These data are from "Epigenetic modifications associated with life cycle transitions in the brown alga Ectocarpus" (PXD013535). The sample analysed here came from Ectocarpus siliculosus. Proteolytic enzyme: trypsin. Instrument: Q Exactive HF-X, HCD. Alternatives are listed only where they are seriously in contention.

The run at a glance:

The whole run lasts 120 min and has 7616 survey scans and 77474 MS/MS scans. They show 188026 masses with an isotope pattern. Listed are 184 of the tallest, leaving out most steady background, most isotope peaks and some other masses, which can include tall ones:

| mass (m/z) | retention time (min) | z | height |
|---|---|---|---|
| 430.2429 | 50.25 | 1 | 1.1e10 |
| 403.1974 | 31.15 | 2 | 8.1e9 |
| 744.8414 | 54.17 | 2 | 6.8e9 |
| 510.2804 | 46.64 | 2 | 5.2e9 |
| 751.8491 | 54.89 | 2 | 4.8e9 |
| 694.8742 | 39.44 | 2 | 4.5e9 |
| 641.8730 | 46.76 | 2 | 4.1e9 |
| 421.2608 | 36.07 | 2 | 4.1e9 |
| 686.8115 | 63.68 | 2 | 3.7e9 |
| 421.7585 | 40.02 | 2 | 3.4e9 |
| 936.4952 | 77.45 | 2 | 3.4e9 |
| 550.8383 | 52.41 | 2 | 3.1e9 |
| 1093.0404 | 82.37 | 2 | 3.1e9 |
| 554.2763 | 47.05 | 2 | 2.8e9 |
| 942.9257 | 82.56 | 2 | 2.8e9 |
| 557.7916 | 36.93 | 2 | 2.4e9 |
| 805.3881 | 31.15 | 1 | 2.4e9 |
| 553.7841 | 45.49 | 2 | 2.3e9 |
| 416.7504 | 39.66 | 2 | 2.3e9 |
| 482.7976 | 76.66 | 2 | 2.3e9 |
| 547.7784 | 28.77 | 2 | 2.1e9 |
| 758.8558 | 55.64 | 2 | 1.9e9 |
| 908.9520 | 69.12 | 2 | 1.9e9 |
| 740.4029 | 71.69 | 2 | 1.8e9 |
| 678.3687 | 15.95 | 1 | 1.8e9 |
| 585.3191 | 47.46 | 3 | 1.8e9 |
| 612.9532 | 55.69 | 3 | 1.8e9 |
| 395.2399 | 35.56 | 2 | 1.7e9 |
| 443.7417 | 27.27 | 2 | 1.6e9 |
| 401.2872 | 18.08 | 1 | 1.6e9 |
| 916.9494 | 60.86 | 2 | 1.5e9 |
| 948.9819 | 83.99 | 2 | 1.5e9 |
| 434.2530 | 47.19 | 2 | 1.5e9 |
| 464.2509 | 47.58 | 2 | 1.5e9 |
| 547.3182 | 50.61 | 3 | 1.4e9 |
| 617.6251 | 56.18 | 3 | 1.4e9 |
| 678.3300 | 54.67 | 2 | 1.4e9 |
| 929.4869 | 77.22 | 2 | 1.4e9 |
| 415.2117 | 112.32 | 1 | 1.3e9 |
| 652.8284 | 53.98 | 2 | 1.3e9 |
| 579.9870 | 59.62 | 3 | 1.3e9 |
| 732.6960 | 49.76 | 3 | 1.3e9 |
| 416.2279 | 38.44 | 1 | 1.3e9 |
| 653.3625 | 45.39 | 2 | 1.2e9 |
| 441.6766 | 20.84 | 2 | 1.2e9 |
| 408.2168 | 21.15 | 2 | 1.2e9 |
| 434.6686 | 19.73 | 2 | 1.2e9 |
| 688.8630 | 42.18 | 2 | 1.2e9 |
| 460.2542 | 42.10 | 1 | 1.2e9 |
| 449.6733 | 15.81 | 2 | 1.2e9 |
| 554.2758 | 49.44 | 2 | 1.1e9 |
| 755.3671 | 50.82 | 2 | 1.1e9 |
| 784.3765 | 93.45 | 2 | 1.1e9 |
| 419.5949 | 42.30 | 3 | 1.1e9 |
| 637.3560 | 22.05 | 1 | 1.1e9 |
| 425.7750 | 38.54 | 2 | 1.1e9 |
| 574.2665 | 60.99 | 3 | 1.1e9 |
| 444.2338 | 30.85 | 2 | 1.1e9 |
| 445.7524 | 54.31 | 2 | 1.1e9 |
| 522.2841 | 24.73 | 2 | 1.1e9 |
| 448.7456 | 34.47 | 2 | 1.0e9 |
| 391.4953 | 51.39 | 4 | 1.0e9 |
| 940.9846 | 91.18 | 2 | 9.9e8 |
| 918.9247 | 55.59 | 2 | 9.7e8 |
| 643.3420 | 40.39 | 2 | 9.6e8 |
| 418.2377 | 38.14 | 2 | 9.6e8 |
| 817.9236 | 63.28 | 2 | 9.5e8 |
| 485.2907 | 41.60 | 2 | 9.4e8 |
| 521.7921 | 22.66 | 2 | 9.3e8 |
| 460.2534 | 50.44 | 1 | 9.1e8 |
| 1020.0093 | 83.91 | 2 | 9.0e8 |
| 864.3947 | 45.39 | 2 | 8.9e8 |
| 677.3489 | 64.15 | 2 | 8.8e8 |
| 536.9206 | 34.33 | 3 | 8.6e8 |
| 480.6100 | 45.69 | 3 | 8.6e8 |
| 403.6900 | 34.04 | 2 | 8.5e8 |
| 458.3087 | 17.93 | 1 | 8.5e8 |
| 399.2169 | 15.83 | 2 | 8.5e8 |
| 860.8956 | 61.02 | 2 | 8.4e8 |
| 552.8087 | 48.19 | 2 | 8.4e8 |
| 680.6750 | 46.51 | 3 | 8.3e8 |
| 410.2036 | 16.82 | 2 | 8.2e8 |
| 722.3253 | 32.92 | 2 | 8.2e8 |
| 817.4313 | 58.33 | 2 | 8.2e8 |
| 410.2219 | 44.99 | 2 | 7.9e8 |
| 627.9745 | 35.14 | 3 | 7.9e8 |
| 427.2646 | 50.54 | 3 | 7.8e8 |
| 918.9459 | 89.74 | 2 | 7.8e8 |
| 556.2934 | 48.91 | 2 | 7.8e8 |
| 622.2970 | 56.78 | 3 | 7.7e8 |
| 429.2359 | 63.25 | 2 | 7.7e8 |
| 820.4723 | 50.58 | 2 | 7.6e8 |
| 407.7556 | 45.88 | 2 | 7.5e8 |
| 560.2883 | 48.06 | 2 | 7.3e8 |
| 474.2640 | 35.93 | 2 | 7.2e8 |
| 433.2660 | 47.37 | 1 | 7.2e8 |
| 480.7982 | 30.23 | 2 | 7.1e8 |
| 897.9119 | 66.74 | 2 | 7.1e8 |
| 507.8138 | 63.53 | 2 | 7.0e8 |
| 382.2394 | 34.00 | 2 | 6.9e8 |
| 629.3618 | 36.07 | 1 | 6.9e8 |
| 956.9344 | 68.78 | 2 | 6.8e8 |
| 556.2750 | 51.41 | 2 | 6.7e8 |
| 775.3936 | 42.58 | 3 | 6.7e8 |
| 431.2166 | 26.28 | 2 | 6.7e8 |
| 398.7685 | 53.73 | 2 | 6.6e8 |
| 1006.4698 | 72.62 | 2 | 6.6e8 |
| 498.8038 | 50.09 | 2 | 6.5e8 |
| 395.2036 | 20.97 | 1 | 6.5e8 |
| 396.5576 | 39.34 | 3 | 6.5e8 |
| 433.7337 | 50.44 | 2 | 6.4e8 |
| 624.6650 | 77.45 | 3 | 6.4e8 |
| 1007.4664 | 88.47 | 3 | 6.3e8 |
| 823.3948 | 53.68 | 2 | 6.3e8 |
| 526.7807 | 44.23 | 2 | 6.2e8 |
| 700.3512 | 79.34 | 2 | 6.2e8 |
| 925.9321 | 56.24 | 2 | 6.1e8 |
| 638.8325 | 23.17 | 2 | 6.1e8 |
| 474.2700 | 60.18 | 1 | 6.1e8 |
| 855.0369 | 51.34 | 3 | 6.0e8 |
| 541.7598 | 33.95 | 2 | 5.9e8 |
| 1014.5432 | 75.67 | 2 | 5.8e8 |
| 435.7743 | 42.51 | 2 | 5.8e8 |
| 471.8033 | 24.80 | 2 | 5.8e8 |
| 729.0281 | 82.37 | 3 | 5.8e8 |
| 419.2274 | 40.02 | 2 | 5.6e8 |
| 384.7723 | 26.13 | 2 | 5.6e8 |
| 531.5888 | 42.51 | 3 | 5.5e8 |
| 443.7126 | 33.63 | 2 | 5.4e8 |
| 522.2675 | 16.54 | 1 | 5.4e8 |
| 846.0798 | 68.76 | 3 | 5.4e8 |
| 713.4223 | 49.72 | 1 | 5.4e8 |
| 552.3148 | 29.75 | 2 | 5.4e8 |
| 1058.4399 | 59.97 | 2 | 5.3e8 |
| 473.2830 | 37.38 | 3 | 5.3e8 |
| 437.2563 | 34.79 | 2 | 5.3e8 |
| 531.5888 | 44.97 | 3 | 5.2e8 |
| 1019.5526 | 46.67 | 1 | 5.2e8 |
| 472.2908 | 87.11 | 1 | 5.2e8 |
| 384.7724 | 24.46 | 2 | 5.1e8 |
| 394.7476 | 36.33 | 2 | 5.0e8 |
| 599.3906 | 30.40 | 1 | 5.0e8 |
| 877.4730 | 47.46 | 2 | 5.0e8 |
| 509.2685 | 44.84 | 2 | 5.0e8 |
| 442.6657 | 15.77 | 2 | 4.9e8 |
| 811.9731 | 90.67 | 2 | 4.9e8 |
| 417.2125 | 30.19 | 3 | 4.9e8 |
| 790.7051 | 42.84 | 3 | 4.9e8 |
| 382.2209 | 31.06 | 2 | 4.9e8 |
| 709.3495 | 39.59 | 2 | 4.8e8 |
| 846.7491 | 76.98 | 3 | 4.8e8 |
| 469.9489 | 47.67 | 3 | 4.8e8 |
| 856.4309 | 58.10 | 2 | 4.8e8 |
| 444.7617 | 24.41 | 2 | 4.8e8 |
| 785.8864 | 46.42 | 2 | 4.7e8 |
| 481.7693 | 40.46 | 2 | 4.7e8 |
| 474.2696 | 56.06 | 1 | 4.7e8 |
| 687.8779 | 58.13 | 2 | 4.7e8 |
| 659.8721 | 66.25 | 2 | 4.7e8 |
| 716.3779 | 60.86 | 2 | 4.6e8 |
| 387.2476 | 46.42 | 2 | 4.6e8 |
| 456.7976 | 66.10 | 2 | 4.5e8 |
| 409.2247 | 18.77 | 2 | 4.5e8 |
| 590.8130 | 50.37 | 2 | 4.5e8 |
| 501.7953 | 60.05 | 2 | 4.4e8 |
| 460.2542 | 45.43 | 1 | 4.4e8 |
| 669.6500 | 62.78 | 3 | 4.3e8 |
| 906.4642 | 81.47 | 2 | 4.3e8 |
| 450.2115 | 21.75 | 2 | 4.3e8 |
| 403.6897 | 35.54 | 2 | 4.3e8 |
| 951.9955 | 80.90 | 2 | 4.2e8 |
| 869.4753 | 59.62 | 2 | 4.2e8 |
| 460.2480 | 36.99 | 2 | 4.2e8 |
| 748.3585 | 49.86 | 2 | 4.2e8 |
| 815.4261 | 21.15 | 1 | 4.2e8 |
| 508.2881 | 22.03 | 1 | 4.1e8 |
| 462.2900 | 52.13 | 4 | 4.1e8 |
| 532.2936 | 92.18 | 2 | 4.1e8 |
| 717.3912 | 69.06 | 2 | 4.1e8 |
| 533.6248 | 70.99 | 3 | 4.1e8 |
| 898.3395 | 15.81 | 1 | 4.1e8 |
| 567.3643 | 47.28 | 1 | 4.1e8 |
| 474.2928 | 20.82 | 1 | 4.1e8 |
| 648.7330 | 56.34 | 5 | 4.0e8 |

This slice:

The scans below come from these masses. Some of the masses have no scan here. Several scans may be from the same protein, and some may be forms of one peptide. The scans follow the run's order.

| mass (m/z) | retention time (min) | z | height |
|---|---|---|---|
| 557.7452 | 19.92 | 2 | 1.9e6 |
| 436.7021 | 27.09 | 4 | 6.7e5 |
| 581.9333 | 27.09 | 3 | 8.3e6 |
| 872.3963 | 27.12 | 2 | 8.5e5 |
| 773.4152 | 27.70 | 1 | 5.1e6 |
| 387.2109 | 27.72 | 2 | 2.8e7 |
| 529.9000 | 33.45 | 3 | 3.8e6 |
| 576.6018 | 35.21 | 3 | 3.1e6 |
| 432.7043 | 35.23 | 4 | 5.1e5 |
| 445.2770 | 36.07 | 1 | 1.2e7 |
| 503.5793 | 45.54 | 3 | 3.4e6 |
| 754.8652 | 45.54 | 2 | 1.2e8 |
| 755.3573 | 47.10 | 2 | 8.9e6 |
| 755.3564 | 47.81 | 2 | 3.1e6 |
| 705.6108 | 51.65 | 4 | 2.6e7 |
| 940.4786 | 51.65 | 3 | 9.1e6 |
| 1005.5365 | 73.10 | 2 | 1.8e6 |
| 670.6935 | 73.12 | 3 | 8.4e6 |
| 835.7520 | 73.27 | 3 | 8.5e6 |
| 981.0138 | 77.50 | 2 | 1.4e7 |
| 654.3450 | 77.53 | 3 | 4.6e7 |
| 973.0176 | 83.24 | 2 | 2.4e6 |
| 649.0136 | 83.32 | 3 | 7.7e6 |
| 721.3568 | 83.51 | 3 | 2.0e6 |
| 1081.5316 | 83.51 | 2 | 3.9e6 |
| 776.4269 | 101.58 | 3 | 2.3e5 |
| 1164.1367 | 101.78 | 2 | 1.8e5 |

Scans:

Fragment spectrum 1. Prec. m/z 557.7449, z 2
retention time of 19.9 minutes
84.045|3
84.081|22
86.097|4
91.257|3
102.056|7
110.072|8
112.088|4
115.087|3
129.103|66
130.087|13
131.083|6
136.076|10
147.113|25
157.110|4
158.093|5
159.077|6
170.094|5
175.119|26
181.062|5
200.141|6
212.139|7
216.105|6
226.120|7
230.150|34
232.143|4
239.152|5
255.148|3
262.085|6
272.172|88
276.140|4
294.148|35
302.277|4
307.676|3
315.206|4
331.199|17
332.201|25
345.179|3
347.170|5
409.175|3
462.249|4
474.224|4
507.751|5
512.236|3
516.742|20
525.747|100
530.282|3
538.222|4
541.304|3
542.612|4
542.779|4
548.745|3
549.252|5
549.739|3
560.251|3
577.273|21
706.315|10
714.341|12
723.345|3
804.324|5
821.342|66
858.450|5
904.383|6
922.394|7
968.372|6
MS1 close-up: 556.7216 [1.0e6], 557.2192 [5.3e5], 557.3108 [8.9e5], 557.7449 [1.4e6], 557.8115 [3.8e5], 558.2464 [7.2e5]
Best match: RGTFDEDM[Oxidation]K
Certainty: near certain, 99%
Fragment matches: 84.045 is immonium E-H2O; 84.081 is immonium K-NH3; 102.056 is immonium E; 112.088 is immonium R-NH3; 129.103 is y_1-H2O+; 130.087 is y_1-NH3+; 147.113 is y_1+; 230.150 is y_2-CH4SO+; 276.140 is y_2-H2O+; 294.148 is y_2+; 345.179 is y_3-CH4SO+; 409.175 is y_3+; 462.249 is b_4+; 525.747 is p-CH4SO++; 538.222 is y_4+; 548.745 is p-H2O++; 560.251 is b_5-NH3+; 577.273 is b_5+; 706.315 is b_6+; 804.324 is b_7-NH3+; 821.342 is b_7+; 904.383 is b_8-CH4SO+; 968.372 is b_8+

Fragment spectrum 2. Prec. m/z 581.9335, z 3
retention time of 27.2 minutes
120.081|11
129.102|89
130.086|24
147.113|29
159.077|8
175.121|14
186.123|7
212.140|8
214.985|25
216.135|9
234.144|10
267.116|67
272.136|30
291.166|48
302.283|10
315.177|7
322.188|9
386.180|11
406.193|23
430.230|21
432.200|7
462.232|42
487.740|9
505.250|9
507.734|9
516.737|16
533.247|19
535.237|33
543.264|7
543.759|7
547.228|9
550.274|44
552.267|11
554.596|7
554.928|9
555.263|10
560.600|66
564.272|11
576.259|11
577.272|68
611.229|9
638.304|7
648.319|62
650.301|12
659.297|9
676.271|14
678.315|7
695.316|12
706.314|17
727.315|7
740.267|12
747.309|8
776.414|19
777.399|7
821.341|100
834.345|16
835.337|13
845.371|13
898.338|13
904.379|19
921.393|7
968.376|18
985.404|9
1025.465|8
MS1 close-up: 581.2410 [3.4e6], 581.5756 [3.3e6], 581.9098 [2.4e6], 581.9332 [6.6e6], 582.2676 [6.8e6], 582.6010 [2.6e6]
Compared with scan 1, the neutral mass is about 629.30 Da heavier. The peaks in common include scan 1's b_5+, b_6+, b_7+, b_8+ and y_1+.
Best match: RGTFDEDM[Oxidation]KLEDGSK
Certainty: near certain, 99%
Fragment matches: 120.081 is immonium F; 129.102 is y_1-H2O+; 130.086 is y_1-NH3+; 147.113 is y_1+; 159.077 is internal GT; 216.135 is y_2-H2O+; 234.144 is y_2+; 291.166 is y_3+; 315.177 is b_3+; 406.193 is y_4+; 430.230 is y_8-CH4SO++; 462.232 is y_8++; 535.237 is y_5+; 560.600 is p-CH4SO+++; 576.259 is p-NH3+++; 577.272 is b_5+; 648.319 is y_6+; 678.315 is a_6+; 706.314 is b_6+; 727.315 is b_12++; 747.309 is b_13-NH3++; 776.414 is y_7+; 821.341 is b_7+; 904.379 is b_8-CH4SO+; 968.376 is b_8+

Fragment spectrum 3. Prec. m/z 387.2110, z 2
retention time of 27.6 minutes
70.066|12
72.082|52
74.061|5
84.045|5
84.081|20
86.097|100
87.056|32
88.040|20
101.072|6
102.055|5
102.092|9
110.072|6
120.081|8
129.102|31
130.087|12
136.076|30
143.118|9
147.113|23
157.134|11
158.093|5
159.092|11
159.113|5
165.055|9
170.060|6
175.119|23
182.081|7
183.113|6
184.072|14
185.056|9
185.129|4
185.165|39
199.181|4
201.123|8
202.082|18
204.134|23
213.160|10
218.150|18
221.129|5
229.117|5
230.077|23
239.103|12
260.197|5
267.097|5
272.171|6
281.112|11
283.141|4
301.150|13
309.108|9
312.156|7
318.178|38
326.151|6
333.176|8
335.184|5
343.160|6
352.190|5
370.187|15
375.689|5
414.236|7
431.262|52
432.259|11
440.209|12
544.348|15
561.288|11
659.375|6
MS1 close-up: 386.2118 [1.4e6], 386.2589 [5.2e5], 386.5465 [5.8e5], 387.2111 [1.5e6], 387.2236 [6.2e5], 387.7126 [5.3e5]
Best match: NDLLNGK
Certainty: near certain, 99%
Fragment matches: 84.081 is immonium K-NH3; 86.097 is immonium L/I; 87.056 is a_1+; 88.040 is immonium D; 129.102 is y_1-H2O+; 130.087 is y_1-NH3+; 147.113 is y_1+; 202.082 is a_2+; 204.134 is y_2+; 230.077 is b_2+; 301.150 is y_3-NH3+; 318.178 is y_3+; 343.160 is b_3+; 414.236 is y_4-NH3+; 431.262 is y_4+; 544.348 is y_5+; 659.375 is y_6+

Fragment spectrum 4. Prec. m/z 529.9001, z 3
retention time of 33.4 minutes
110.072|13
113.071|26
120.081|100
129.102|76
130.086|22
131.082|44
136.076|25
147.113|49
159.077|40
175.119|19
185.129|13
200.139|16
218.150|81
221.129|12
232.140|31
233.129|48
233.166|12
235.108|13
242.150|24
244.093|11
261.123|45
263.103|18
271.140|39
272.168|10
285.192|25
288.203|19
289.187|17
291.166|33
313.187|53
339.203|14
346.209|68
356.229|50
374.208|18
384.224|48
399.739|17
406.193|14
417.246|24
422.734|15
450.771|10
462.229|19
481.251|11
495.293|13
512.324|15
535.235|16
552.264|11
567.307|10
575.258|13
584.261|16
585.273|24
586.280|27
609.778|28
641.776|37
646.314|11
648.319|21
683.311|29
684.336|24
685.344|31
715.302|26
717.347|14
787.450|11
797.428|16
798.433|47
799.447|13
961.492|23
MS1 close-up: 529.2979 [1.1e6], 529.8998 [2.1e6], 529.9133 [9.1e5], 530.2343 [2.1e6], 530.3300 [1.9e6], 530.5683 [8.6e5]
Compared with scan 2, this peptide measures about 156.10 Da lighter. Shared peaks include scan 2's y_1+, y_3+, y_4+, y_5+, y_6+ and y_8++. Shifted by that mass: scan 2's b_3+ to 159.077 (b_2+ here).
Best match: GTFDEDM[Oxidation]KLEDGSK
Certainty: near certain, 99%
Fragment matches: 120.081 is immonium F; 129.102 is y_1-H2O+; 130.086 is y_1-NH3+; 131.082 is a_2+; 147.113 is y_1+; 159.077 is b_2+; 291.166 is y_3+; 406.193 is y_4+; 462.229 is y_8++; 535.235 is y_5+; 552.264 is y_10-CH4SO++; 575.258 is y_10-H2O++; 584.261 is y_10++; 609.778 is y_11-CH4SO++; 641.776 is y_11++; 648.319 is y_6+

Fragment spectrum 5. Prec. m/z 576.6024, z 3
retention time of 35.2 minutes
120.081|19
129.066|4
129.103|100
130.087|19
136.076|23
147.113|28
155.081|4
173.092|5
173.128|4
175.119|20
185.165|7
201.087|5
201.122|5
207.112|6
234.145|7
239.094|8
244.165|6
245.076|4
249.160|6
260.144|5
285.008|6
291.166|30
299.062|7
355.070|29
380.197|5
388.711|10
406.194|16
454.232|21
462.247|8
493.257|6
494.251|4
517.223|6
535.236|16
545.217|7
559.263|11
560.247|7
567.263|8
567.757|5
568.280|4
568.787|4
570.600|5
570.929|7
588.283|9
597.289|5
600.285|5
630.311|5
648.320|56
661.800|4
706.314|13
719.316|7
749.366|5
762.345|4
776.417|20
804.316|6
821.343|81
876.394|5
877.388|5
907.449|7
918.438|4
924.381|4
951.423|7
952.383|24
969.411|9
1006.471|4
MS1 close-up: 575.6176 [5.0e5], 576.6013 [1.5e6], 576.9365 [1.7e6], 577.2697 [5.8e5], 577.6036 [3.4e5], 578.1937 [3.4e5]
Relative to scan 2, the neutral mass is about 15.99 Da lighter. The peaks in common include that scan's b_7+, y_1+, y_2+, y_3+, y_4+, y_5+, y_6+ and y_7+. Shifted by that mass, divided by the ion's charge: that scan's b_8+ to 952.383, b_12++ to 719.316, y_8++ to 454.232.
Best match: RGTFDEDMKLEDGSK
Certainty: near certain, 99%
Fragment matches: 120.081 is immonium F; 129.103 is y_1-H2O+; 130.087 is y_1-NH3+; 147.113 is y_1+; 234.145 is y_2+; 245.076 is internal DE; 260.144 is internal MK; 291.166 is y_3+; 380.197 is y_7-NH3++; 388.711 is y_7++; 406.194 is y_4+; 454.232 is y_8++; 462.247 is b_4+; 517.223 is y_5-H2O+; 535.236 is y_5+; 559.263 is b_5-H2O+; 560.247 is b_5-NH3+; 567.263 is y_10-H2O++; 567.757 is y_10-NH3++; 570.600 is p-H2O+++; 570.929 is p-NH3+++; 588.283 is b_10-H2O++; 597.289 is b_10++; 630.311 is y_6-H2O+; 648.320 is y_6+; 661.800 is b_11++; 706.314 is b_6+; 719.316 is b_12++; 776.417 is y_7+; 804.316 is b_7-NH3+; 821.343 is b_7+; 907.449 is y_8+; 952.383 is b_8+

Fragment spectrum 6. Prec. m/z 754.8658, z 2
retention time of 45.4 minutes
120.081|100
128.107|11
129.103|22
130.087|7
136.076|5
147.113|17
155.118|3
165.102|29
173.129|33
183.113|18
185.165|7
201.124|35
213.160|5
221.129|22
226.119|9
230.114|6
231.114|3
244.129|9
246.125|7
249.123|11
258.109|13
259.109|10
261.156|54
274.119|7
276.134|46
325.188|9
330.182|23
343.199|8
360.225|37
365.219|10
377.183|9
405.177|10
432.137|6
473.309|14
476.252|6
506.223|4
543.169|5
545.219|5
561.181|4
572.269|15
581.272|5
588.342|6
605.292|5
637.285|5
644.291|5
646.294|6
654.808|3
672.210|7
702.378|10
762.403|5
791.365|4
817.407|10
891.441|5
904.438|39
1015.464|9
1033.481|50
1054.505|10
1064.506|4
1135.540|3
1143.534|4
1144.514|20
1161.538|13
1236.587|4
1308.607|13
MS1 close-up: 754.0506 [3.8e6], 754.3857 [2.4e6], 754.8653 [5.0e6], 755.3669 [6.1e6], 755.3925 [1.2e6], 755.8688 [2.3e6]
Best match: VTFQESDNDIVNK
Certainty: near certain, 99%
Fragment matches: 120.081 is immonium F; 129.103 is y_1-H2O+; 130.087 is y_1-NH3+; 147.113 is y_1+; 173.129 is a_2+; 183.113 is b_2-H2O+; 185.165 is internal IV-CO; 201.124 is b_2+; 213.160 is internal IV; 221.129 is internal TF-CO; 230.114 is internal QE-CO; 231.114 is internal TF-H2O; 244.129 is y_2-NH3+; 249.123 is internal TF; 258.109 is internal QE; 261.156 is y_2+; 276.134 is internal FQ; 330.182 is b_3-H2O+; 343.199 is y_3-NH3+; 360.225 is y_3+; 377.183 is internal TFQ; 405.177 is internal FQE; 432.137 is internal SDND; 473.309 is y_4+; 476.252 is b_4+; 506.223 is internal TFQE; 572.269 is y_10-H2O++; 581.272 is y_10++; 588.342 is y_5+; 605.292 is b_5+; 646.294 is y_11-NH3++; 654.808 is y_11++; 702.378 is y_6+; 817.407 is y_7+; 904.438 is y_8+; 1015.464 is y_9-H2O+; 1033.481 is y_9+; 1143.534 is y_10-H2O+; 1144.514 is y_10-NH3+; 1161.538 is y_10+; 1308.607 is y_11+

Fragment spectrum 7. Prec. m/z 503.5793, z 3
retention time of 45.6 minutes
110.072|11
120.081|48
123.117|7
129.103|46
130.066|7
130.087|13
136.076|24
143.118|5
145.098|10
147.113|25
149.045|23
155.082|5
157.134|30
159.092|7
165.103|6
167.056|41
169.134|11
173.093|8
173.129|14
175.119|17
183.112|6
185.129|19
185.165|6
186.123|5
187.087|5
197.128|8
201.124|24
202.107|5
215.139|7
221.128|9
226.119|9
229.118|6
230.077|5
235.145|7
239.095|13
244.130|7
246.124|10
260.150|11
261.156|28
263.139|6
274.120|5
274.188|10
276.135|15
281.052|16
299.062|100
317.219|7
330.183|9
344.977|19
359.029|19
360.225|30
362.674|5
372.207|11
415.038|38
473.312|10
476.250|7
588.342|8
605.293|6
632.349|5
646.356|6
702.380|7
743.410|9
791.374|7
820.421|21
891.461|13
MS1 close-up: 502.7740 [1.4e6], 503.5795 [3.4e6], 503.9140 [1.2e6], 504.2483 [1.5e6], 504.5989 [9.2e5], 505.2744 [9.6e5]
Same neutral mass as scan 6, at another charge and at about the same time. The peaks in common include that scan's b_4+, b_5+, y_1+, y_2+, y_3+, y_4+, y_5+ and y_6+.
Best match: VTFQESDNDIVNK
Certainty: near certain, 99%
Fragment matches: 120.081 is immonium F; 129.103 is y_1-H2O+; 130.087 is y_1-NH3+; 147.113 is y_1+; 173.129 is a_2+; 183.112 is b_2-H2O+; 201.124 is b_2+; 244.130 is y_2-NH3+; 261.156 is y_2+; 330.183 is b_3-H2O+; 360.225 is y_3+; 473.312 is y_4+; 476.250 is b_4+; 588.342 is y_5+; 605.293 is b_5+; 702.380 is y_6+

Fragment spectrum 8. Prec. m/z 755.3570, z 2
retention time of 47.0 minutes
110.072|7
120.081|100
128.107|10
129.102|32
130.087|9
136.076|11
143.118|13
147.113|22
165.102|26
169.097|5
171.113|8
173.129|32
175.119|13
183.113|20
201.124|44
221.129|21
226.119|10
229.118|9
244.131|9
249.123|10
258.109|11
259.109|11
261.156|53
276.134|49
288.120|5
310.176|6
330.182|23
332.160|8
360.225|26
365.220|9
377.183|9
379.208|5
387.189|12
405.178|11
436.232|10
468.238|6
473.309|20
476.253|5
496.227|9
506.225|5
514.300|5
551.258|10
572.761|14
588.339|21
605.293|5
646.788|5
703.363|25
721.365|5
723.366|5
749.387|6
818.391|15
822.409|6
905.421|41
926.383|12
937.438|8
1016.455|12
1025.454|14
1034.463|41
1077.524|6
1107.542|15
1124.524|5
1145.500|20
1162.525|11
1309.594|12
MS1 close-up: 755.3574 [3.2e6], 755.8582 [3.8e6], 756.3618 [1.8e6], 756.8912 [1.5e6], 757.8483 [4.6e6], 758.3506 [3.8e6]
Compared with scan 6, the neutral mass is about 0.98 Da heavier. Shared peaks include that scan's b_2+, b_4+, b_5+, y_1+, y_2+, y_3+, y_4+ and y_5+. Shifted by that mass: scan 6's y_6+ to 703.363, y_7+ to 818.391, y_8+ to 905.421, y_9+ to 1034.463, y_10+ to 1162.525.
Best match: VTFQESDN[Deamidated]DIVNK
Certainty: near certain, 99%
Fragment matches: 120.081 is immonium F; 129.102 is y_1-H2O+; 130.087 is y_1-NH3+; 147.113 is y_1+; 173.129 is a_2+; 183.113 is b_2-H2O+; 201.124 is b_2+; 221.129 is internal TF-CO; 229.118 is internal DI; 244.131 is y_2-NH3+; 249.123 is internal TF; 258.109 is internal QE; 261.156 is y_2+; 276.134 is internal FQ; 330.182 is b_3-H2O+; 360.225 is y_3+; 377.183 is internal TFQ; 405.178 is internal FQE; 473.309 is y_4+; 476.253 is b_4+; 506.225 is internal TFQE; 572.761 is y_10-H2O++; 588.339 is y_5+; 605.293 is b_5+; 646.788 is y_11-NH3++; 703.363 is y_6+; 818.391 is y_7+; 905.421 is y_8+; 1016.455 is y_9-H2O+; 1034.463 is y_9+; 1145.500 is y_10-NH3+; 1162.525 is y_10+; 1309.594 is y_11+

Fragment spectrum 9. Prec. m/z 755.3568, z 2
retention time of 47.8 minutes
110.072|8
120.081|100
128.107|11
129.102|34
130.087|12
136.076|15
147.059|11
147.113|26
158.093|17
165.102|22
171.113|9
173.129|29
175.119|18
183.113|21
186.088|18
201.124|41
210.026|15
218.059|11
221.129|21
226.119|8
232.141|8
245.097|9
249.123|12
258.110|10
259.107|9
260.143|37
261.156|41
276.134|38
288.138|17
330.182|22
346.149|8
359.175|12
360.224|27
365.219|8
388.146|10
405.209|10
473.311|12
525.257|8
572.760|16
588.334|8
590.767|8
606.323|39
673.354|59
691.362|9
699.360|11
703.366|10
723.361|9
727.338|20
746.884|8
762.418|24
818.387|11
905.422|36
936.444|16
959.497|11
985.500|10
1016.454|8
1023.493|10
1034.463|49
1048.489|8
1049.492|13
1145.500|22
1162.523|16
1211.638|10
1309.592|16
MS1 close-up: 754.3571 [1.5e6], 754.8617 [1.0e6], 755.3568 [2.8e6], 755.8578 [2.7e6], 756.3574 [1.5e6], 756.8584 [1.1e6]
Same precursor as scan 8. The peaks in common include that scan's y_4+, y_5+, y_6+, y_7+, y_8+, y_9+, y_10+ and y_11+.
Best match: VTFQESDN[Deamidated]DIVNK
Certainty: near certain, 99%
Fragment matches: 120.081 is immonium F; 129.102 is y_1-H2O+; 130.087 is y_1-NH3+; 147.113 is y_1+; 173.129 is a_2+; 183.113 is b_2-H2O+; 201.124 is b_2+; 221.129 is internal TF-CO; 249.123 is internal TF; 258.110 is internal QE; 261.156 is y_2+; 276.134 is internal FQ; 330.182 is b_3-H2O+; 360.224 is y_3+; 473.311 is y_4+; 572.760 is y_10-H2O++; 588.334 is y_5+; 703.366 is y_6+; 818.387 is y_7+; 905.422 is y_8+; 1016.454 is y_9-H2O+; 1034.463 is y_9+; 1145.500 is y_10-NH3+; 1162.523 is y_10+; 1309.592 is y_11+

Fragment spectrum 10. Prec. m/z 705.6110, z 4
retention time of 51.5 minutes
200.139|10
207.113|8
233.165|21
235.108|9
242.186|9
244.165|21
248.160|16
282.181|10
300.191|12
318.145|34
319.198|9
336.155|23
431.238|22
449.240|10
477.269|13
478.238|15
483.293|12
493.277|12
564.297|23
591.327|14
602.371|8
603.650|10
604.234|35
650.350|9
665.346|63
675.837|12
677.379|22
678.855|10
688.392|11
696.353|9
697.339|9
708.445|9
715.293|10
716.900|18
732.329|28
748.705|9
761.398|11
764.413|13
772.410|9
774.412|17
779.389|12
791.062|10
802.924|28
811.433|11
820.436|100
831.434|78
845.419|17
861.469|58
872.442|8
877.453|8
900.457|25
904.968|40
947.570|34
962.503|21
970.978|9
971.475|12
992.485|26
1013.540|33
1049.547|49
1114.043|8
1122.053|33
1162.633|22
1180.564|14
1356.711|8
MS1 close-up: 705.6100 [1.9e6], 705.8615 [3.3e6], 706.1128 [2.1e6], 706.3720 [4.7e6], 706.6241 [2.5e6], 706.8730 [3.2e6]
Best match: TSFIKPYNNDPSVGHLSTPVTSSAATK
Certainty: near certain, 99%
Fragment matches: 207.113 is internal SF-CO; 235.108 is internal SF; 242.186 is internal IK; 248.160 is y_2+; 318.145 is b_3-H2O+; 319.198 is y_3+; 336.155 is b_3+; 431.238 is y_9++; 449.240 is b_4+; 477.269 is y_5+; 478.238 is internal PSVGH; 564.297 is y_6+; 591.327 is internal PSVGHL; 604.234 is internal PYNND; 650.350 is y_13++; 665.346 is y_7+; 678.855 is y_14++; 764.413 is y_8+; 791.062 is y_23+++; 811.433 is y_17-H2O++; 820.436 is y_17++; 861.469 is y_9+; 962.503 is y_10+; 970.978 is b_18-H2O++; 971.475 is b_18-NH3++; 1049.547 is y_11+; 1122.053 is y_22++; 1162.633 is y_12+; 1180.564 is b_10+; 1356.711 is y_14+

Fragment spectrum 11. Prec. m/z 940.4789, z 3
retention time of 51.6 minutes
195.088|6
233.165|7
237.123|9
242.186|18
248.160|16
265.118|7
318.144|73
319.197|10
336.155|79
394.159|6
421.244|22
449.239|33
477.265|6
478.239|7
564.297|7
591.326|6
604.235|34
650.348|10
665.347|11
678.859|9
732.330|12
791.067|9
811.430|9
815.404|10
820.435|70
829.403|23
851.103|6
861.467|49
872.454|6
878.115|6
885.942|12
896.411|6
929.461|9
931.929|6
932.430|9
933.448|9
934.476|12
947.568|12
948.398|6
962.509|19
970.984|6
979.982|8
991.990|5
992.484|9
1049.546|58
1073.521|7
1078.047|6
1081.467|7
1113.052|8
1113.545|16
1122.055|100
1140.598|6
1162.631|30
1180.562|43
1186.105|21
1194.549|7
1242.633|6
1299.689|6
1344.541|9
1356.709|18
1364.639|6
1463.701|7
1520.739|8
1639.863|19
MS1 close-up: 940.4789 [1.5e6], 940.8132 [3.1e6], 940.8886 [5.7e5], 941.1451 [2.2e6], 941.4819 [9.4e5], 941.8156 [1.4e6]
Same neutral mass as scan 10, in a different charge state and at about the same time. Recurring here: scan 10's y_10+, y_11+, y_12+, y_13++, y_14+, y_14++, y_17++ and y_22++.
Best match: TSFIKPYNNDPSVGHLSTPVTSSAATK
Certainty: near certain, 99%
Fragment matches: 195.088 is internal GH; 242.186 is internal IK; 248.160 is y_2+; 318.144 is b_3-H2O+; 319.197 is y_3+; 336.155 is b_3+; 421.244 is a_4+; 449.239 is b_4+; 477.265 is y_5+; 478.239 is internal PSVGH; 564.297 is y_6+; 591.326 is internal PSVGHL; 604.235 is internal PYNND; 650.348 is y_13++; 665.347 is y_7+; 678.859 is y_14++; 811.430 is y_17-H2O++; 820.435 is y_17++; 829.403 is b_15++; 861.467 is y_9+; 885.942 is b_16++; 929.461 is b_17++; 934.476 is p-H2O+++; 962.509 is y_10+; 970.984 is b_18-H2O++; 979.982 is b_18++; 991.990 is y_20++; 992.484 is y_20++ 13C; 1049.546 is y_11+; 1073.521 is y_21++; 1078.047 is b_20++; 1113.052 is y_22-H2O++; 1113.545 is y_22-NH3++; 1122.055 is y_22++; 1162.631 is y_12+; 1180.562 is b_10+; 1186.105 is y_23++; 1242.633 is y_24++; 1299.689 is y_13+; 1356.709 is y_14+; 1364.639 is b_12+; 1520.739 is b_14+; 1639.863 is y_17+

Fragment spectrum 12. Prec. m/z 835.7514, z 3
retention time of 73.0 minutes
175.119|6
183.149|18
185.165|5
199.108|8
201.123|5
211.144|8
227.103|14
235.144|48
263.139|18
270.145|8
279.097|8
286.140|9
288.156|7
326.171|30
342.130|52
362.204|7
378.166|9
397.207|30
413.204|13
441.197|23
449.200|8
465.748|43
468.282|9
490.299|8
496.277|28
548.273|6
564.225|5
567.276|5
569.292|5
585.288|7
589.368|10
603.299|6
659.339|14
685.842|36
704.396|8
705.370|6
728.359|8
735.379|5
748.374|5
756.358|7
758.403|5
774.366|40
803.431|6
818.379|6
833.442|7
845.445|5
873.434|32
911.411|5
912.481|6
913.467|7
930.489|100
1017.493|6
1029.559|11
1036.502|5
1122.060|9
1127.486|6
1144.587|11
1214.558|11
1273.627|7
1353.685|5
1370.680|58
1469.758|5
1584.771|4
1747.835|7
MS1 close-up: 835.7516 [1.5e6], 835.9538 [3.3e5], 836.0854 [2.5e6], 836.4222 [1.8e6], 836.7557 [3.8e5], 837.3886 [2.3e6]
Best match: VYPLDAVYDVPEDVPEDVKTNK
Certainty: near certain, 99%
Fragment matches: 183.149 is internal PL-CO; 199.108 is internal PE-CO; 211.144 is internal PL; 227.103 is internal PE; 235.144 is a_2+; 263.139 is b_2+; 279.097 is internal YD; 286.140 is internal DAV; 326.171 is internal PLD; 342.130 is internal PED; 362.204 is y_3+; 378.166 is internal VYD; 397.207 is internal PLDA; 441.197 is internal DVPE; 465.748 is y_8++; 490.299 is y_4+; 496.277 is internal PLDAV; 569.292 is internal PEDVK; 589.368 is y_5+; 659.339 is b_6+; 685.842 is y_12++; 704.396 is y_6+; 735.379 is y_13++; 748.374 is y_20+++; 758.403 is b_7+; 833.442 is y_7+; 912.481 is y_8-H2O+; 913.467 is y_8-NH3+; 930.489 is y_8+; 1029.559 is y_9+; 1036.502 is b_9+; 1122.060 is y_20++; 1144.587 is y_10+; 1273.627 is y_11+; 1370.680 is y_12+; 1469.758 is y_13+; 1584.771 is y_14+; 1747.835 is y_15+

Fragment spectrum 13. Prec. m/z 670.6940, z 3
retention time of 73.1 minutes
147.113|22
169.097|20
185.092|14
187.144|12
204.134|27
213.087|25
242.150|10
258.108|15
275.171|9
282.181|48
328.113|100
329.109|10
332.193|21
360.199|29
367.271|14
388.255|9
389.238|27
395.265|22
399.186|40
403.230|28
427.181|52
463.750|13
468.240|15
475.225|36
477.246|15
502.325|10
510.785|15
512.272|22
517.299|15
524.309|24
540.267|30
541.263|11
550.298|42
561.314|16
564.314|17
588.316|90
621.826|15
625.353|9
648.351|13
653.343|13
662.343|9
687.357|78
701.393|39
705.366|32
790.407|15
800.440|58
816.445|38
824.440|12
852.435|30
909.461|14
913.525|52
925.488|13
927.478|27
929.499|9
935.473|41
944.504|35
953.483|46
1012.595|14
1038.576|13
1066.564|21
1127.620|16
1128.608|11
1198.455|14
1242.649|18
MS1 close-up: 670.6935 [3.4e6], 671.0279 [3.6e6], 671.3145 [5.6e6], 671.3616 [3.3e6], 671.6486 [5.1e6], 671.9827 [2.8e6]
Best match: RYAGLSGFTIQEVAEQIK
Certainty: near certain, 99%
Fragment matches: 147.113 is y_1+; 242.150 is internal AGL; 388.255 is y_3+; 463.750 is y_8-H2O++; 468.240 is b_9-H2O++; 477.246 is b_9++; 517.299 is y_4+; 561.314 is b_5+; 648.351 is b_6+; 662.343 is b_12++; 687.357 is b_7-H2O+; 705.366 is b_7+; 816.445 is y_7+; 824.440 is a_8+; 852.435 is b_8+; 925.488 is a_9+; 927.478 is y_17++; 935.473 is b_9-H2O+; 944.504 is y_8+; 953.483 is b_9+; 1038.576 is a_10+; 1066.564 is b_10+
Likely interfering peptide: YDGTVEVDGM[Oxidation]DLILDGQR (3+), giving 360.199 is y_3+; 475.225 is y_4+; 701.393 is y_6+; 929.499 is y_8+; 1198.455 is b_11+

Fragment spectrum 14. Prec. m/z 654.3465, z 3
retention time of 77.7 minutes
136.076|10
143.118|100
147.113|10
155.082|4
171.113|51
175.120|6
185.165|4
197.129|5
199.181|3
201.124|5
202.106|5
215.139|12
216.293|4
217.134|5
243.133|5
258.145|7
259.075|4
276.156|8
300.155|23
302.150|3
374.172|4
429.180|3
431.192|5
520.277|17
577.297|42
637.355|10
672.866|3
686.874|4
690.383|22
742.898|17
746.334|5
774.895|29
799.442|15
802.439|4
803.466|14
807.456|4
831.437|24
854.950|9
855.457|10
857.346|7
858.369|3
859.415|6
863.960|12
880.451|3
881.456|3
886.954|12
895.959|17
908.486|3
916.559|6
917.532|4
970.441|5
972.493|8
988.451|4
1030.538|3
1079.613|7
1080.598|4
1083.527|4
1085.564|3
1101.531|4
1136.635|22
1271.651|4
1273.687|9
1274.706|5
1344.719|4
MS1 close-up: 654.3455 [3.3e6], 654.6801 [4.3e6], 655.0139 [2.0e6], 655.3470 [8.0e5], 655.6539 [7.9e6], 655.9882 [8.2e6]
Best match: GLEIGM[Oxidation]AHGYLLLGPFEK
Certainty: near certain, 99%
Fragment matches: 136.076 is immonium Y; 143.118 is a_2+; 147.113 is y_1+; 155.082 is internal GP; 171.113 is b_2+; 215.139 is internal LE-CO; 243.133 is internal LE; 258.145 is y_2-H2O+; 276.156 is y_2+; 300.155 is b_3+; 302.150 is internal GPF; 374.172 is internal PFE; 431.192 is internal GPFE; 520.277 is y_4+; 577.297 is y_5+; 637.355 is y_11++; 672.866 is y_12++; 690.383 is y_6+; 742.898 is y_14-CH4SO++; 774.895 is y_14++; 799.442 is y_15-CH4SO++; 803.466 is y_7+; 831.437 is y_15++; 863.960 is y_16-CH4SO++; 886.954 is y_16-H2O++; 895.959 is y_16++; 916.559 is y_8+; 1079.613 is y_9+; 1136.635 is y_10+; 1271.651 is b_12+; 1273.687 is y_11+; 1344.719 is y_12+

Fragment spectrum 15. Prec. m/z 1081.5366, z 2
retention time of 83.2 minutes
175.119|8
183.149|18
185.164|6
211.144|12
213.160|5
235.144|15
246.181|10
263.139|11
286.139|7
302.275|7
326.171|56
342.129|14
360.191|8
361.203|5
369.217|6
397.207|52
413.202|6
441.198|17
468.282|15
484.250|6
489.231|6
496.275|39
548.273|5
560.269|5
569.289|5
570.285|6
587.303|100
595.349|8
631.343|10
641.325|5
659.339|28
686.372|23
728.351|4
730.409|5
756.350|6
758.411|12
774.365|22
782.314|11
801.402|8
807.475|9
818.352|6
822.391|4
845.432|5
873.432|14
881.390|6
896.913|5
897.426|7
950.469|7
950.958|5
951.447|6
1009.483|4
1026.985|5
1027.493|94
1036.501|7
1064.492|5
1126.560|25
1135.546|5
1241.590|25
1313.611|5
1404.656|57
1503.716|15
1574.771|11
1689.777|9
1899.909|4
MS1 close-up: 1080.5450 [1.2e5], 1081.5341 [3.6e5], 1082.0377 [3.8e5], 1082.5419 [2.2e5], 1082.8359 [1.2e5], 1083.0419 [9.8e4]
Against scan 12, this peptide measures about 343.17 Da lighter. The peaks in common include scan 12's b_2+, b_6+, b_7+ and b_9+. Shifted by that mass: that scan's y_8+ to 587.303 (y_5+ here), y_9+ to 686.372 (y_6+ here), y_10+ to 801.402 (y_7+ here), y_12+ to 1027.493 (y_9+ here), y_13+ to 1126.560 (y_10+ here).
Best match: VYPLDAVYDVPEDVPEDVK
Certainty: very likely, 90%
Fragment matches: 183.149 is internal PL-CO; 211.144 is internal PL; 235.144 is a_2+; 246.181 is y_2+; 263.139 is b_2+; 286.139 is internal DAV; 326.171 is internal PLD; 342.129 is internal PED; 360.191 is b_3+; 361.203 is y_3+; 397.207 is internal PLDA; 441.198 is internal DVPE; 489.231 is internal YPLD; 496.275 is internal PLDAV; 569.289 is y_5-H2O+; 570.285 is b_5-H2O+; 587.303 is y_5+; 631.343 is a_6+; 641.325 is b_6-H2O+; 659.339 is b_6+; 686.372 is y_6+; 730.409 is a_7+; 758.411 is b_7+; 801.402 is y_7+; 950.469 is y_17++; 1009.483 is y_9-H2O+; 1027.493 is y_9+; 1036.501 is b_9+; 1126.560 is y_10+; 1241.590 is y_11+; 1404.656 is y_12+; 1503.716 is y_13+; 1574.771 is y_14+; 1689.777 is y_15+; 1899.909 is y_17+

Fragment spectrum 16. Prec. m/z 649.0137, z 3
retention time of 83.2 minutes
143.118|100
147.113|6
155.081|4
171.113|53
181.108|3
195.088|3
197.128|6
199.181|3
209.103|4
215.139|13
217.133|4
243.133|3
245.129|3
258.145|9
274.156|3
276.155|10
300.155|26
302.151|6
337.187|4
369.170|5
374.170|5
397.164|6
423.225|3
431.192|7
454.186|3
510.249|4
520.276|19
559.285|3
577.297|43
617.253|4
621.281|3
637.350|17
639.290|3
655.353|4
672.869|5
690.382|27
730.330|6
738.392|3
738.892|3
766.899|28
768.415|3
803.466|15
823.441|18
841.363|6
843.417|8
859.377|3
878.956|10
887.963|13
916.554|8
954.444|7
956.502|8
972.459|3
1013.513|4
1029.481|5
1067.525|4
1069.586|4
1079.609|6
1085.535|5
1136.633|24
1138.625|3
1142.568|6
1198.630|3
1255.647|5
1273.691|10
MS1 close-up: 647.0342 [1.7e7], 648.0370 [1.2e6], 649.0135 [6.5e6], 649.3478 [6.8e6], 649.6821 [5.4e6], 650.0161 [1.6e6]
Against scan 14, the neutral mass is about 16.00 Da lighter. The peaks in common include scan 14's y_6+, y_7+, y_8+, y_9+, y_10+, y_11+, y_11++ and y_12++. Moved by the same mass, divided by the ion's charge: scan 14's b_12+ to 1255.647, y_14++ to 766.899, y_15++ to 823.441, y_16++ to 887.963.
Best match: GLEIGMAHGYLLLGPFEK
Certainty: near certain, 99%
Fragment matches: 143.118 is a_2+; 147.113 is y_1+; 155.081 is internal GP; 171.113 is b_2+; 181.108 is internal AH-CO; 195.088 is internal HG; 209.103 is internal AH; 215.139 is internal LE-CO; 217.133 is internal PF-CO; 243.133 is internal LE; 245.129 is internal PF; 258.145 is y_2-H2O+; 276.155 is y_2+; 300.155 is b_3+; 302.151 is internal IGM; 374.170 is internal PFE; 397.164 is internal GMAH; 423.225 is y_3+; 431.192 is internal EIGM; 520.276 is y_4+; 559.285 is y_5-H2O+; 577.297 is y_5+; 637.350 is y_11++; 672.869 is y_12++; 690.382 is y_6+; 738.392 is y_13++; 738.892 is y_13++ 13C; 766.899 is y_14++; 803.466 is y_7+; 823.441 is y_15++; 878.956 is y_16-H2O++; 887.963 is y_16++; 916.554 is y_8+; 1029.481 is b_10+; 1079.609 is y_9+; 1136.633 is y_10+; 1142.568 is b_11+; 1255.647 is b_12+; 1273.691 is y_11+

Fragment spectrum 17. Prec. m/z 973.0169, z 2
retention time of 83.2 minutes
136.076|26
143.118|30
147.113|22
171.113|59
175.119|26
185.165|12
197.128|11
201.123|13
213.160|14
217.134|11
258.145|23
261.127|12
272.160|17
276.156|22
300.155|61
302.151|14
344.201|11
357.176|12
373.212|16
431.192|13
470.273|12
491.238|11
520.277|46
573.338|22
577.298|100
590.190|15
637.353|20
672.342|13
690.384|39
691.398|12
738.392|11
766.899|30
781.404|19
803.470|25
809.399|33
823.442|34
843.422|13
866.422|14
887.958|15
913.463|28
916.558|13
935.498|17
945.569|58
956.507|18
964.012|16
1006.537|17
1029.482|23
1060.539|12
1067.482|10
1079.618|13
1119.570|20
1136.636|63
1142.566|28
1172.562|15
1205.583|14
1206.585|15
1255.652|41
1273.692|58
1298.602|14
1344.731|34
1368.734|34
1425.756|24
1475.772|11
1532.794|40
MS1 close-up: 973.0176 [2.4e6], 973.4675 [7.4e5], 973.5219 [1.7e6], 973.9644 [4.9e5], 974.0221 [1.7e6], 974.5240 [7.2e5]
The same neutral mass as scan 16, in a different charge state and at about the same time. Shared peaks include scan 16's y_9+, y_10+, y_11+, y_11++, y_13++, y_14++, y_15++ and y_16++.
Best match: GLEIGMAHGYLLLGPFEK
Certainty: near certain, 99%
Fragment matches: 136.076 is immonium Y; 143.118 is a_2+; 147.113 is y_1+; 171.113 is b_2+; 258.145 is y_2-H2O+; 272.160 is a_3+; 276.156 is y_2+; 300.155 is b_3+; 302.151 is internal GPF; 431.192 is internal GPFE; 520.277 is y_4+; 577.298 is y_5+; 637.353 is y_11++; 672.342 is b_7+; 690.384 is y_6+; 738.392 is y_13++; 766.899 is y_14++; 781.404 is a_8+; 803.470 is y_7+; 809.399 is b_8+; 823.442 is y_15++; 866.422 is b_9+; 887.958 is y_16++; 916.558 is y_8+; 935.498 is y_17-H2O++; 964.012 is p-H2O++; 1029.482 is b_10+; 1079.618 is y_9+; 1136.636 is y_10+; 1142.566 is b_11+; 1255.652 is b_12+; 1273.692 is y_11+; 1344.731 is y_12+; 1368.734 is b_13+; 1425.756 is b_14+; 1475.772 is y_13+; 1532.794 is y_14+

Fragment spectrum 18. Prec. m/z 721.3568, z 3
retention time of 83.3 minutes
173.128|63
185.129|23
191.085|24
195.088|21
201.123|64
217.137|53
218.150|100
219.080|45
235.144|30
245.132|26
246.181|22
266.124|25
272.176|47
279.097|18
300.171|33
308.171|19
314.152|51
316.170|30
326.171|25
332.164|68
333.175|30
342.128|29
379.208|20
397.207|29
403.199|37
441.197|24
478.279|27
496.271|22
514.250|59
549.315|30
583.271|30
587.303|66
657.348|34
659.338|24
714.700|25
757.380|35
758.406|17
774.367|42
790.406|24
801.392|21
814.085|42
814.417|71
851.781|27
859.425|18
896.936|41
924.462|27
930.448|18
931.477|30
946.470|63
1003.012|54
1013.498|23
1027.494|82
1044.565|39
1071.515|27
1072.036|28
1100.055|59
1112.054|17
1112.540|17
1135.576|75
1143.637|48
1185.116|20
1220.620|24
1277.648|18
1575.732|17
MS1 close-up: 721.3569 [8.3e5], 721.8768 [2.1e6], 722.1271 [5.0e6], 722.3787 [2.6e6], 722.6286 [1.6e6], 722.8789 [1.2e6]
Same neutral mass as scan 15, at another charge and at about the same time. The peaks in common include scan 15's b_6+, b_7+, y_2+, y_5+, y_7+ and y_9+.
Best match: VYPLDAVYDVPEDVPEDVK
Certainty: very likely, 90%
Fragment matches: 235.144 is a_2+; 246.181 is y_2+; 514.250 is y_9++; 587.303 is y_5+; 659.338 is b_6+; 758.406 is b_7+; 801.392 is y_7+; 930.448 is y_8+; 1027.494 is y_9+; 1135.576 is b_10+

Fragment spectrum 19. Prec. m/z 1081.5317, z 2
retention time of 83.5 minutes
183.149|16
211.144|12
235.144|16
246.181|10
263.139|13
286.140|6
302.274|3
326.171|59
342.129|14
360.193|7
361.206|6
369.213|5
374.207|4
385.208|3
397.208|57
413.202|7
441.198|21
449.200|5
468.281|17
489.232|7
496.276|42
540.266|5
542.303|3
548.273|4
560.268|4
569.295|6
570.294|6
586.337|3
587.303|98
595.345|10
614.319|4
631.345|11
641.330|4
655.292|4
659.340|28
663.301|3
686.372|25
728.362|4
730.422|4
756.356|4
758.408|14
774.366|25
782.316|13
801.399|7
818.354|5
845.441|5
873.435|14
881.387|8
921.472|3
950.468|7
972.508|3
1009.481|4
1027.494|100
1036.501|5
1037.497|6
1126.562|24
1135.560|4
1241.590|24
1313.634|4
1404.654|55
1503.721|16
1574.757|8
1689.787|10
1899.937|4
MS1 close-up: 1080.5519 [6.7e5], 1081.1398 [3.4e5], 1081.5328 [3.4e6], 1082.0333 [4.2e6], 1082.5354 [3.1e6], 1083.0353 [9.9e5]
The same neutral mass as scan 18, at another charge and at about the same time. Shared peaks include scan 18's b_6+, b_7+, b_10+, y_2+, y_5+, y_7+ and y_9+.
Best match: VYPLDAVYDVPEDVPEDVK
Certainty: near certain, 99%
Fragment matches: 183.149 is internal PL-CO; 211.144 is internal PL; 235.144 is a_2+; 246.181 is y_2+; 263.139 is b_2+; 286.140 is internal DAV; 326.171 is internal PLD; 342.129 is internal PED; 360.193 is b_3+; 361.206 is y_3+; 374.207 is internal YPL; 397.208 is internal PLDA; 441.198 is internal DVPE; 449.200 is internal DAVY; 489.232 is internal YPLD; 496.276 is internal PLDAV; 569.295 is y_5-H2O+; 570.294 is b_5-H2O+; 587.303 is y_5+; 631.345 is a_6+; 641.330 is b_6-H2O+; 659.340 is b_6+; 686.372 is y_6+; 758.408 is b_7+; 801.399 is y_7+; 921.472 is b_8+; 950.468 is y_17++; 1009.481 is y_9-H2O+; 1027.494 is y_9+; 1036.501 is b_9+; 1037.497 is b_9+ 13C; 1126.562 is y_10+; 1135.560 is b_10+; 1241.590 is y_11+; 1404.654 is y_12+; 1503.721 is y_13+; 1574.757 is y_14+; 1689.787 is y_15+; 1899.937 is y_17+

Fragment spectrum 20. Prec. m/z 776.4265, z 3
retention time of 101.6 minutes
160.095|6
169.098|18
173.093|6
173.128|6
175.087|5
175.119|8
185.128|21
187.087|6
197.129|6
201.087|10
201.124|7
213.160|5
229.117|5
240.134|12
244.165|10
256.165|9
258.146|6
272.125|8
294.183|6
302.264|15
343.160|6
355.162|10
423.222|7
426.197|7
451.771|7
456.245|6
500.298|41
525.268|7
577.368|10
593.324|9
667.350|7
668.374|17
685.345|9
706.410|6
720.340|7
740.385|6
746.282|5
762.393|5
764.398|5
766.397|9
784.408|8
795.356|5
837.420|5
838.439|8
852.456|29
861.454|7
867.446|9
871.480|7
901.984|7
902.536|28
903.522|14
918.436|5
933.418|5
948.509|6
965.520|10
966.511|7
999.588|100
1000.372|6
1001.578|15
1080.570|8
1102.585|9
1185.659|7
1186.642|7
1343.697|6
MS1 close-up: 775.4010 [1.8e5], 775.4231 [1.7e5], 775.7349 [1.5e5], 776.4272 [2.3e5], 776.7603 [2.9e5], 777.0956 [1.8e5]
Best match: ALAEAGATVTVGTWPPVLGIFEK
Certainty: near certain, 99%
Fragment matches: 173.093 is internal AT; 173.128 is internal TV-CO; 185.128 is b_2+; 197.129 is internal PV; 201.087 is internal AE; 201.124 is internal TV; 213.160 is internal VL; 256.165 is b_3+; 258.146 is y_2-H2O+; 272.125 is internal AEA; 294.183 is internal PPV; 423.222 is y_3+; 451.771 is y_8++; 456.245 is b_5+; 500.298 is y_9++; 577.368 is internal PPVLGI; 593.324 is y_5+; 667.350 is b_8-H2O+; 685.345 is b_8+; 706.410 is y_6+; 766.397 is b_9-H2O+; 784.408 is b_9+; 867.446 is b_10-H2O+; 902.536 is y_8+; 966.511 is b_11-H2O+; 999.588 is y_9+; 1185.659 is y_10+

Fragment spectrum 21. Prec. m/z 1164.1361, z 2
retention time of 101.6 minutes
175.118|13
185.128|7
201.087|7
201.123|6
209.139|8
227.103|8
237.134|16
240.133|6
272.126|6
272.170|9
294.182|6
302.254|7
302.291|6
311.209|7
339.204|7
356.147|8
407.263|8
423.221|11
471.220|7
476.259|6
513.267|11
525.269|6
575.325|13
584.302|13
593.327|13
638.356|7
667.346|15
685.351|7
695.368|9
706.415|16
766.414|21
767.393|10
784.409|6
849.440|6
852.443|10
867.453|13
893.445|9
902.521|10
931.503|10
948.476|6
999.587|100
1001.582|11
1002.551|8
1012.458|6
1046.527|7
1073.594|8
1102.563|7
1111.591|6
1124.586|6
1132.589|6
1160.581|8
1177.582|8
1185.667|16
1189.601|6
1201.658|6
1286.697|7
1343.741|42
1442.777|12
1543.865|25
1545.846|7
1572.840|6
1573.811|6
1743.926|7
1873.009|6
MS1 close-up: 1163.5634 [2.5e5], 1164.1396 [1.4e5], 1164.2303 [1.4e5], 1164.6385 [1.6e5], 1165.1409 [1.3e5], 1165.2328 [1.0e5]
The same neutral mass as scan 20, at another charge and at about the same time. Shared peaks include scan 20's b_8+, b_9+, y_3+, y_5+, y_6+, y_8+, y_9+ and y_10+.
Best match: ALAEAGATVTVGTWPPVLGIFEK
Certainty: near certain, 98%
Fragment matches: 185.128 is b_2+; 201.087 is internal AE; 201.123 is internal TV; 272.126 is internal AEA; 294.182 is internal PPV; 407.263 is internal PPVL; 423.221 is y_3+; 513.267 is b_6+; 575.325 is y_5-H2O+; 584.302 is b_7+; 593.327 is y_5+; 667.346 is b_8-H2O+; 685.351 is b_8+; 706.415 is y_6+; 766.414 is b_9-H2O+; 784.409 is b_9+; 867.453 is b_10-H2O+; 902.521 is y_8+; 999.587 is y_9+; 1124.586 is b_13-H2O+; 1185.667 is y_10+; 1286.697 is y_11+; 1343.741 is y_12+; 1442.777 is y_13+; 1543.865 is y_14+

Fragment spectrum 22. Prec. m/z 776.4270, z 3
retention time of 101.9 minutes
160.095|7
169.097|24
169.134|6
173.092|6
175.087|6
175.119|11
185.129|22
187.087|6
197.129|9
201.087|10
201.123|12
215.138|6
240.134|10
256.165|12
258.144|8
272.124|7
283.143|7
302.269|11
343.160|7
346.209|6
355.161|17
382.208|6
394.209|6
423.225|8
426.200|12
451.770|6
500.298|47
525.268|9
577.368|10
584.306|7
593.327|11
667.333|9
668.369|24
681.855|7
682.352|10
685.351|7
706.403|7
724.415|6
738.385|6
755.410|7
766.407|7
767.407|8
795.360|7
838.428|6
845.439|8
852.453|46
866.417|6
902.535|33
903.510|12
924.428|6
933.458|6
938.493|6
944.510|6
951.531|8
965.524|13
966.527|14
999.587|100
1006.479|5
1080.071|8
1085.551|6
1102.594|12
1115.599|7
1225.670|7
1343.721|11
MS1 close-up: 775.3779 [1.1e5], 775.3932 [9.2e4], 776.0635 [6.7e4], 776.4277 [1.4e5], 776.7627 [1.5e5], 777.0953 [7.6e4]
Same precursor as scan 20 and at about the same time. Shared peaks include that scan's b_8+, y_3+, y_5+, y_6+, y_8+, y_8++, y_9+ and y_9++.
Best match: ALAEAGATVTVGTWPPVLGIFEK
Certainty: very likely, 90%
Fragment matches: 169.134 is internal PV-CO; 173.092 is internal AT; 185.129 is b_2+; 197.129 is internal PV; 201.087 is internal AE; 201.123 is internal TV; 256.165 is b_3+; 258.144 is y_2-H2O+; 272.124 is internal AEA; 423.225 is y_3+; 451.770 is y_8++; 500.298 is y_9++; 577.368 is internal PPVLGI; 584.306 is b_7+; 593.327 is y_5+; 667.333 is b_8-H2O+; 685.351 is b_8+; 706.403 is y_6+; 766.407 is b_9-H2O+; 902.535 is y_8+; 966.527 is b_11-H2O+; 999.587 is y_9+; 1343.721 is y_12+

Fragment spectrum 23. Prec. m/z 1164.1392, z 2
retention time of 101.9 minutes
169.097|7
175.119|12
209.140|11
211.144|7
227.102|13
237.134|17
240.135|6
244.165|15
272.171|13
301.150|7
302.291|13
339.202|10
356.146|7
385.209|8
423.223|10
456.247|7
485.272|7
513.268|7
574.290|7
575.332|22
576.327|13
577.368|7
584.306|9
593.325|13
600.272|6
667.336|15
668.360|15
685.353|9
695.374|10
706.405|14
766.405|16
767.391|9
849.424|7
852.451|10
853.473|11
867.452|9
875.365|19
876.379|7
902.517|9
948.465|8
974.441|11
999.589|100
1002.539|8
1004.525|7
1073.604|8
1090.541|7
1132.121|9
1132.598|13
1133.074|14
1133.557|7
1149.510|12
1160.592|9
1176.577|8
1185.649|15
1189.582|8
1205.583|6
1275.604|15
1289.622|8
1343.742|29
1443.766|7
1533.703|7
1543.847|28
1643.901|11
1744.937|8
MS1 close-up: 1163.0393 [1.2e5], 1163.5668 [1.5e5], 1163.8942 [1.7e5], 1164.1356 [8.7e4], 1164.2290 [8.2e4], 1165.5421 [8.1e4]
Same neutral mass as scan 22, in a different charge state and at about the same time. Recurring here: scan 22's b_7+, b_8+, y_3+, y_5+, y_6+, y_8+, y_9+ and y_12+.
Best match: ALAEAGATVTVGTWPPVLGIFEK
Certainty: near certain, 99%
Fragment matches: 301.150 is internal AGAT; 385.209 is b_4+; 423.223 is y_3+; 456.247 is b_5+; 485.272 is a_6+; 513.268 is b_6+; 577.368 is internal PPVLGI; 584.306 is b_7+; 593.325 is y_5+; 667.336 is b_8-H2O+; 685.353 is b_8+; 706.405 is y_6+; 766.405 is b_9-H2O+; 867.452 is b_10-H2O+; 902.517 is y_8+; 999.589 is y_9+; 1185.649 is y_10+; 1343.742 is y_12+; 1543.847 is y_14+

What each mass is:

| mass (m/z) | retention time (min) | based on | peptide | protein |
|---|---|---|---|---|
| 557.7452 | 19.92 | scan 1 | RGTFDEDM[Oxidation]K | Enoyl-(Acyl carrier protein) reductase (D8LLF7) |
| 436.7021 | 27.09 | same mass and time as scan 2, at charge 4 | RGTFDEDM[Oxidation]KLEDGSK | Enoyl-(Acyl carrier protein) reductase (D8LLF7) |
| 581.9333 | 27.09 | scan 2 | RGTFDEDM[Oxidation]KLEDGSK | Enoyl-(Acyl carrier protein) reductase (D8LLF7) |
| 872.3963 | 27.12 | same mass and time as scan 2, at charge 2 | RGTFDEDM[Oxidation]KLEDGSK | Enoyl-(Acyl carrier protein) reductase (D8LLF7) |
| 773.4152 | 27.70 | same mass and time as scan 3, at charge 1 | NDLLNGK | psaL |
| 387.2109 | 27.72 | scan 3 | NDLLNGK | psaL |
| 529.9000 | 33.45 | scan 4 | GTFDEDM[Oxidation]KLEDGSK | Enoyl-(Acyl carrier protein) reductase (D8LLF7) |
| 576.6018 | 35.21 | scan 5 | RGTFDEDMKLEDGSK | Enoyl-(Acyl carrier protein) reductase (D8LLF7) |
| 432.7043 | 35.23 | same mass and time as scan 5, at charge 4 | RGTFDEDMKLEDGSK | Enoyl-(Acyl carrier protein) reductase (D8LLF7) |
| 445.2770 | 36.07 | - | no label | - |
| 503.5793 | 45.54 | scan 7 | VTFQESDNDIVNK | psaL |
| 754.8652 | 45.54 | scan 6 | VTFQESDNDIVNK | psaL |
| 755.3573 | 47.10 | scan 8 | VTFQESDN[Deamidated]DIVNK | psaL |
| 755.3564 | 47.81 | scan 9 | VTFQESDN[Deamidated]DIVNK | psaL |
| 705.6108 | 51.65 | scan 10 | TSFIKPYNNDPSVGHLSTPVTSSAATK | psaL |
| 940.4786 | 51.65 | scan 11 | TSFIKPYNNDPSVGHLSTPVTSSAATK | psaL |
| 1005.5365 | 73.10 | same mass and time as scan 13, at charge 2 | RYAGLSGFTIQEVAEQIK | Enoyl-(Acyl carrier protein) reductase (D8LLF7) |
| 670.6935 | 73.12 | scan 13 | RYAGLSGFTIQEVAEQIK | Enoyl-(Acyl carrier protein) reductase (D8LLF7) |
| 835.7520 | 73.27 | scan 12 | VYPLDAVYDVPEDVPEDVKTNK | Enoyl-(Acyl carrier protein) reductase (D8LLF7) |
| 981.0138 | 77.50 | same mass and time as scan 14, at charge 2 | GLEIGM[Oxidation]AHGYLLLGPFEK | psaL |
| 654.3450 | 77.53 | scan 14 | GLEIGM[Oxidation]AHGYLLLGPFEK | psaL |
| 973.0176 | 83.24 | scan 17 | GLEIGMAHGYLLLGPFEK | psaL |
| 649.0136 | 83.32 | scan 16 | GLEIGMAHGYLLLGPFEK | psaL |
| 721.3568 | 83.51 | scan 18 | VYPLDAVYDVPEDVPEDVK | Enoyl-(Acyl carrier protein) reductase (D8LLF7) |
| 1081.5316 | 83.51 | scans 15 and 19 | VYPLDAVYDVPEDVPEDVK | Enoyl-(Acyl carrier protein) reductase (D8LLF7) |
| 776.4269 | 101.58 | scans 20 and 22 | ALAEAGATVTVGTWPPVLGIFEK | Enoyl-(Acyl carrier protein) reductase (D8LLF7) |
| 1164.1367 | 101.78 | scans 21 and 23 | ALAEAGATVTVGTWPPVLGIFEK | Enoyl-(Acyl carrier protein) reductase (D8LLF7) |

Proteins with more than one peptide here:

- Scans 1, 2, 4, 5, 12, 13, 15, 18, 19, 20, 21, 22 and 23: 7 peptides of Enoyl-(Acyl carrier protein) reductase (Esi_0036_0144, D8LLF7). These scans cover residues 86-108, 112-126 and 130-169 of its 362 residues.
- Scans 3, 6, 7, 8, 9, 10, 11, 14, 16 and 17: 4 peptides of Photosystem I reaction center subunit XI (psaL, D1J7C4). These scans cover residues 2-28, 47-64 and 99-118 of its 147 residues.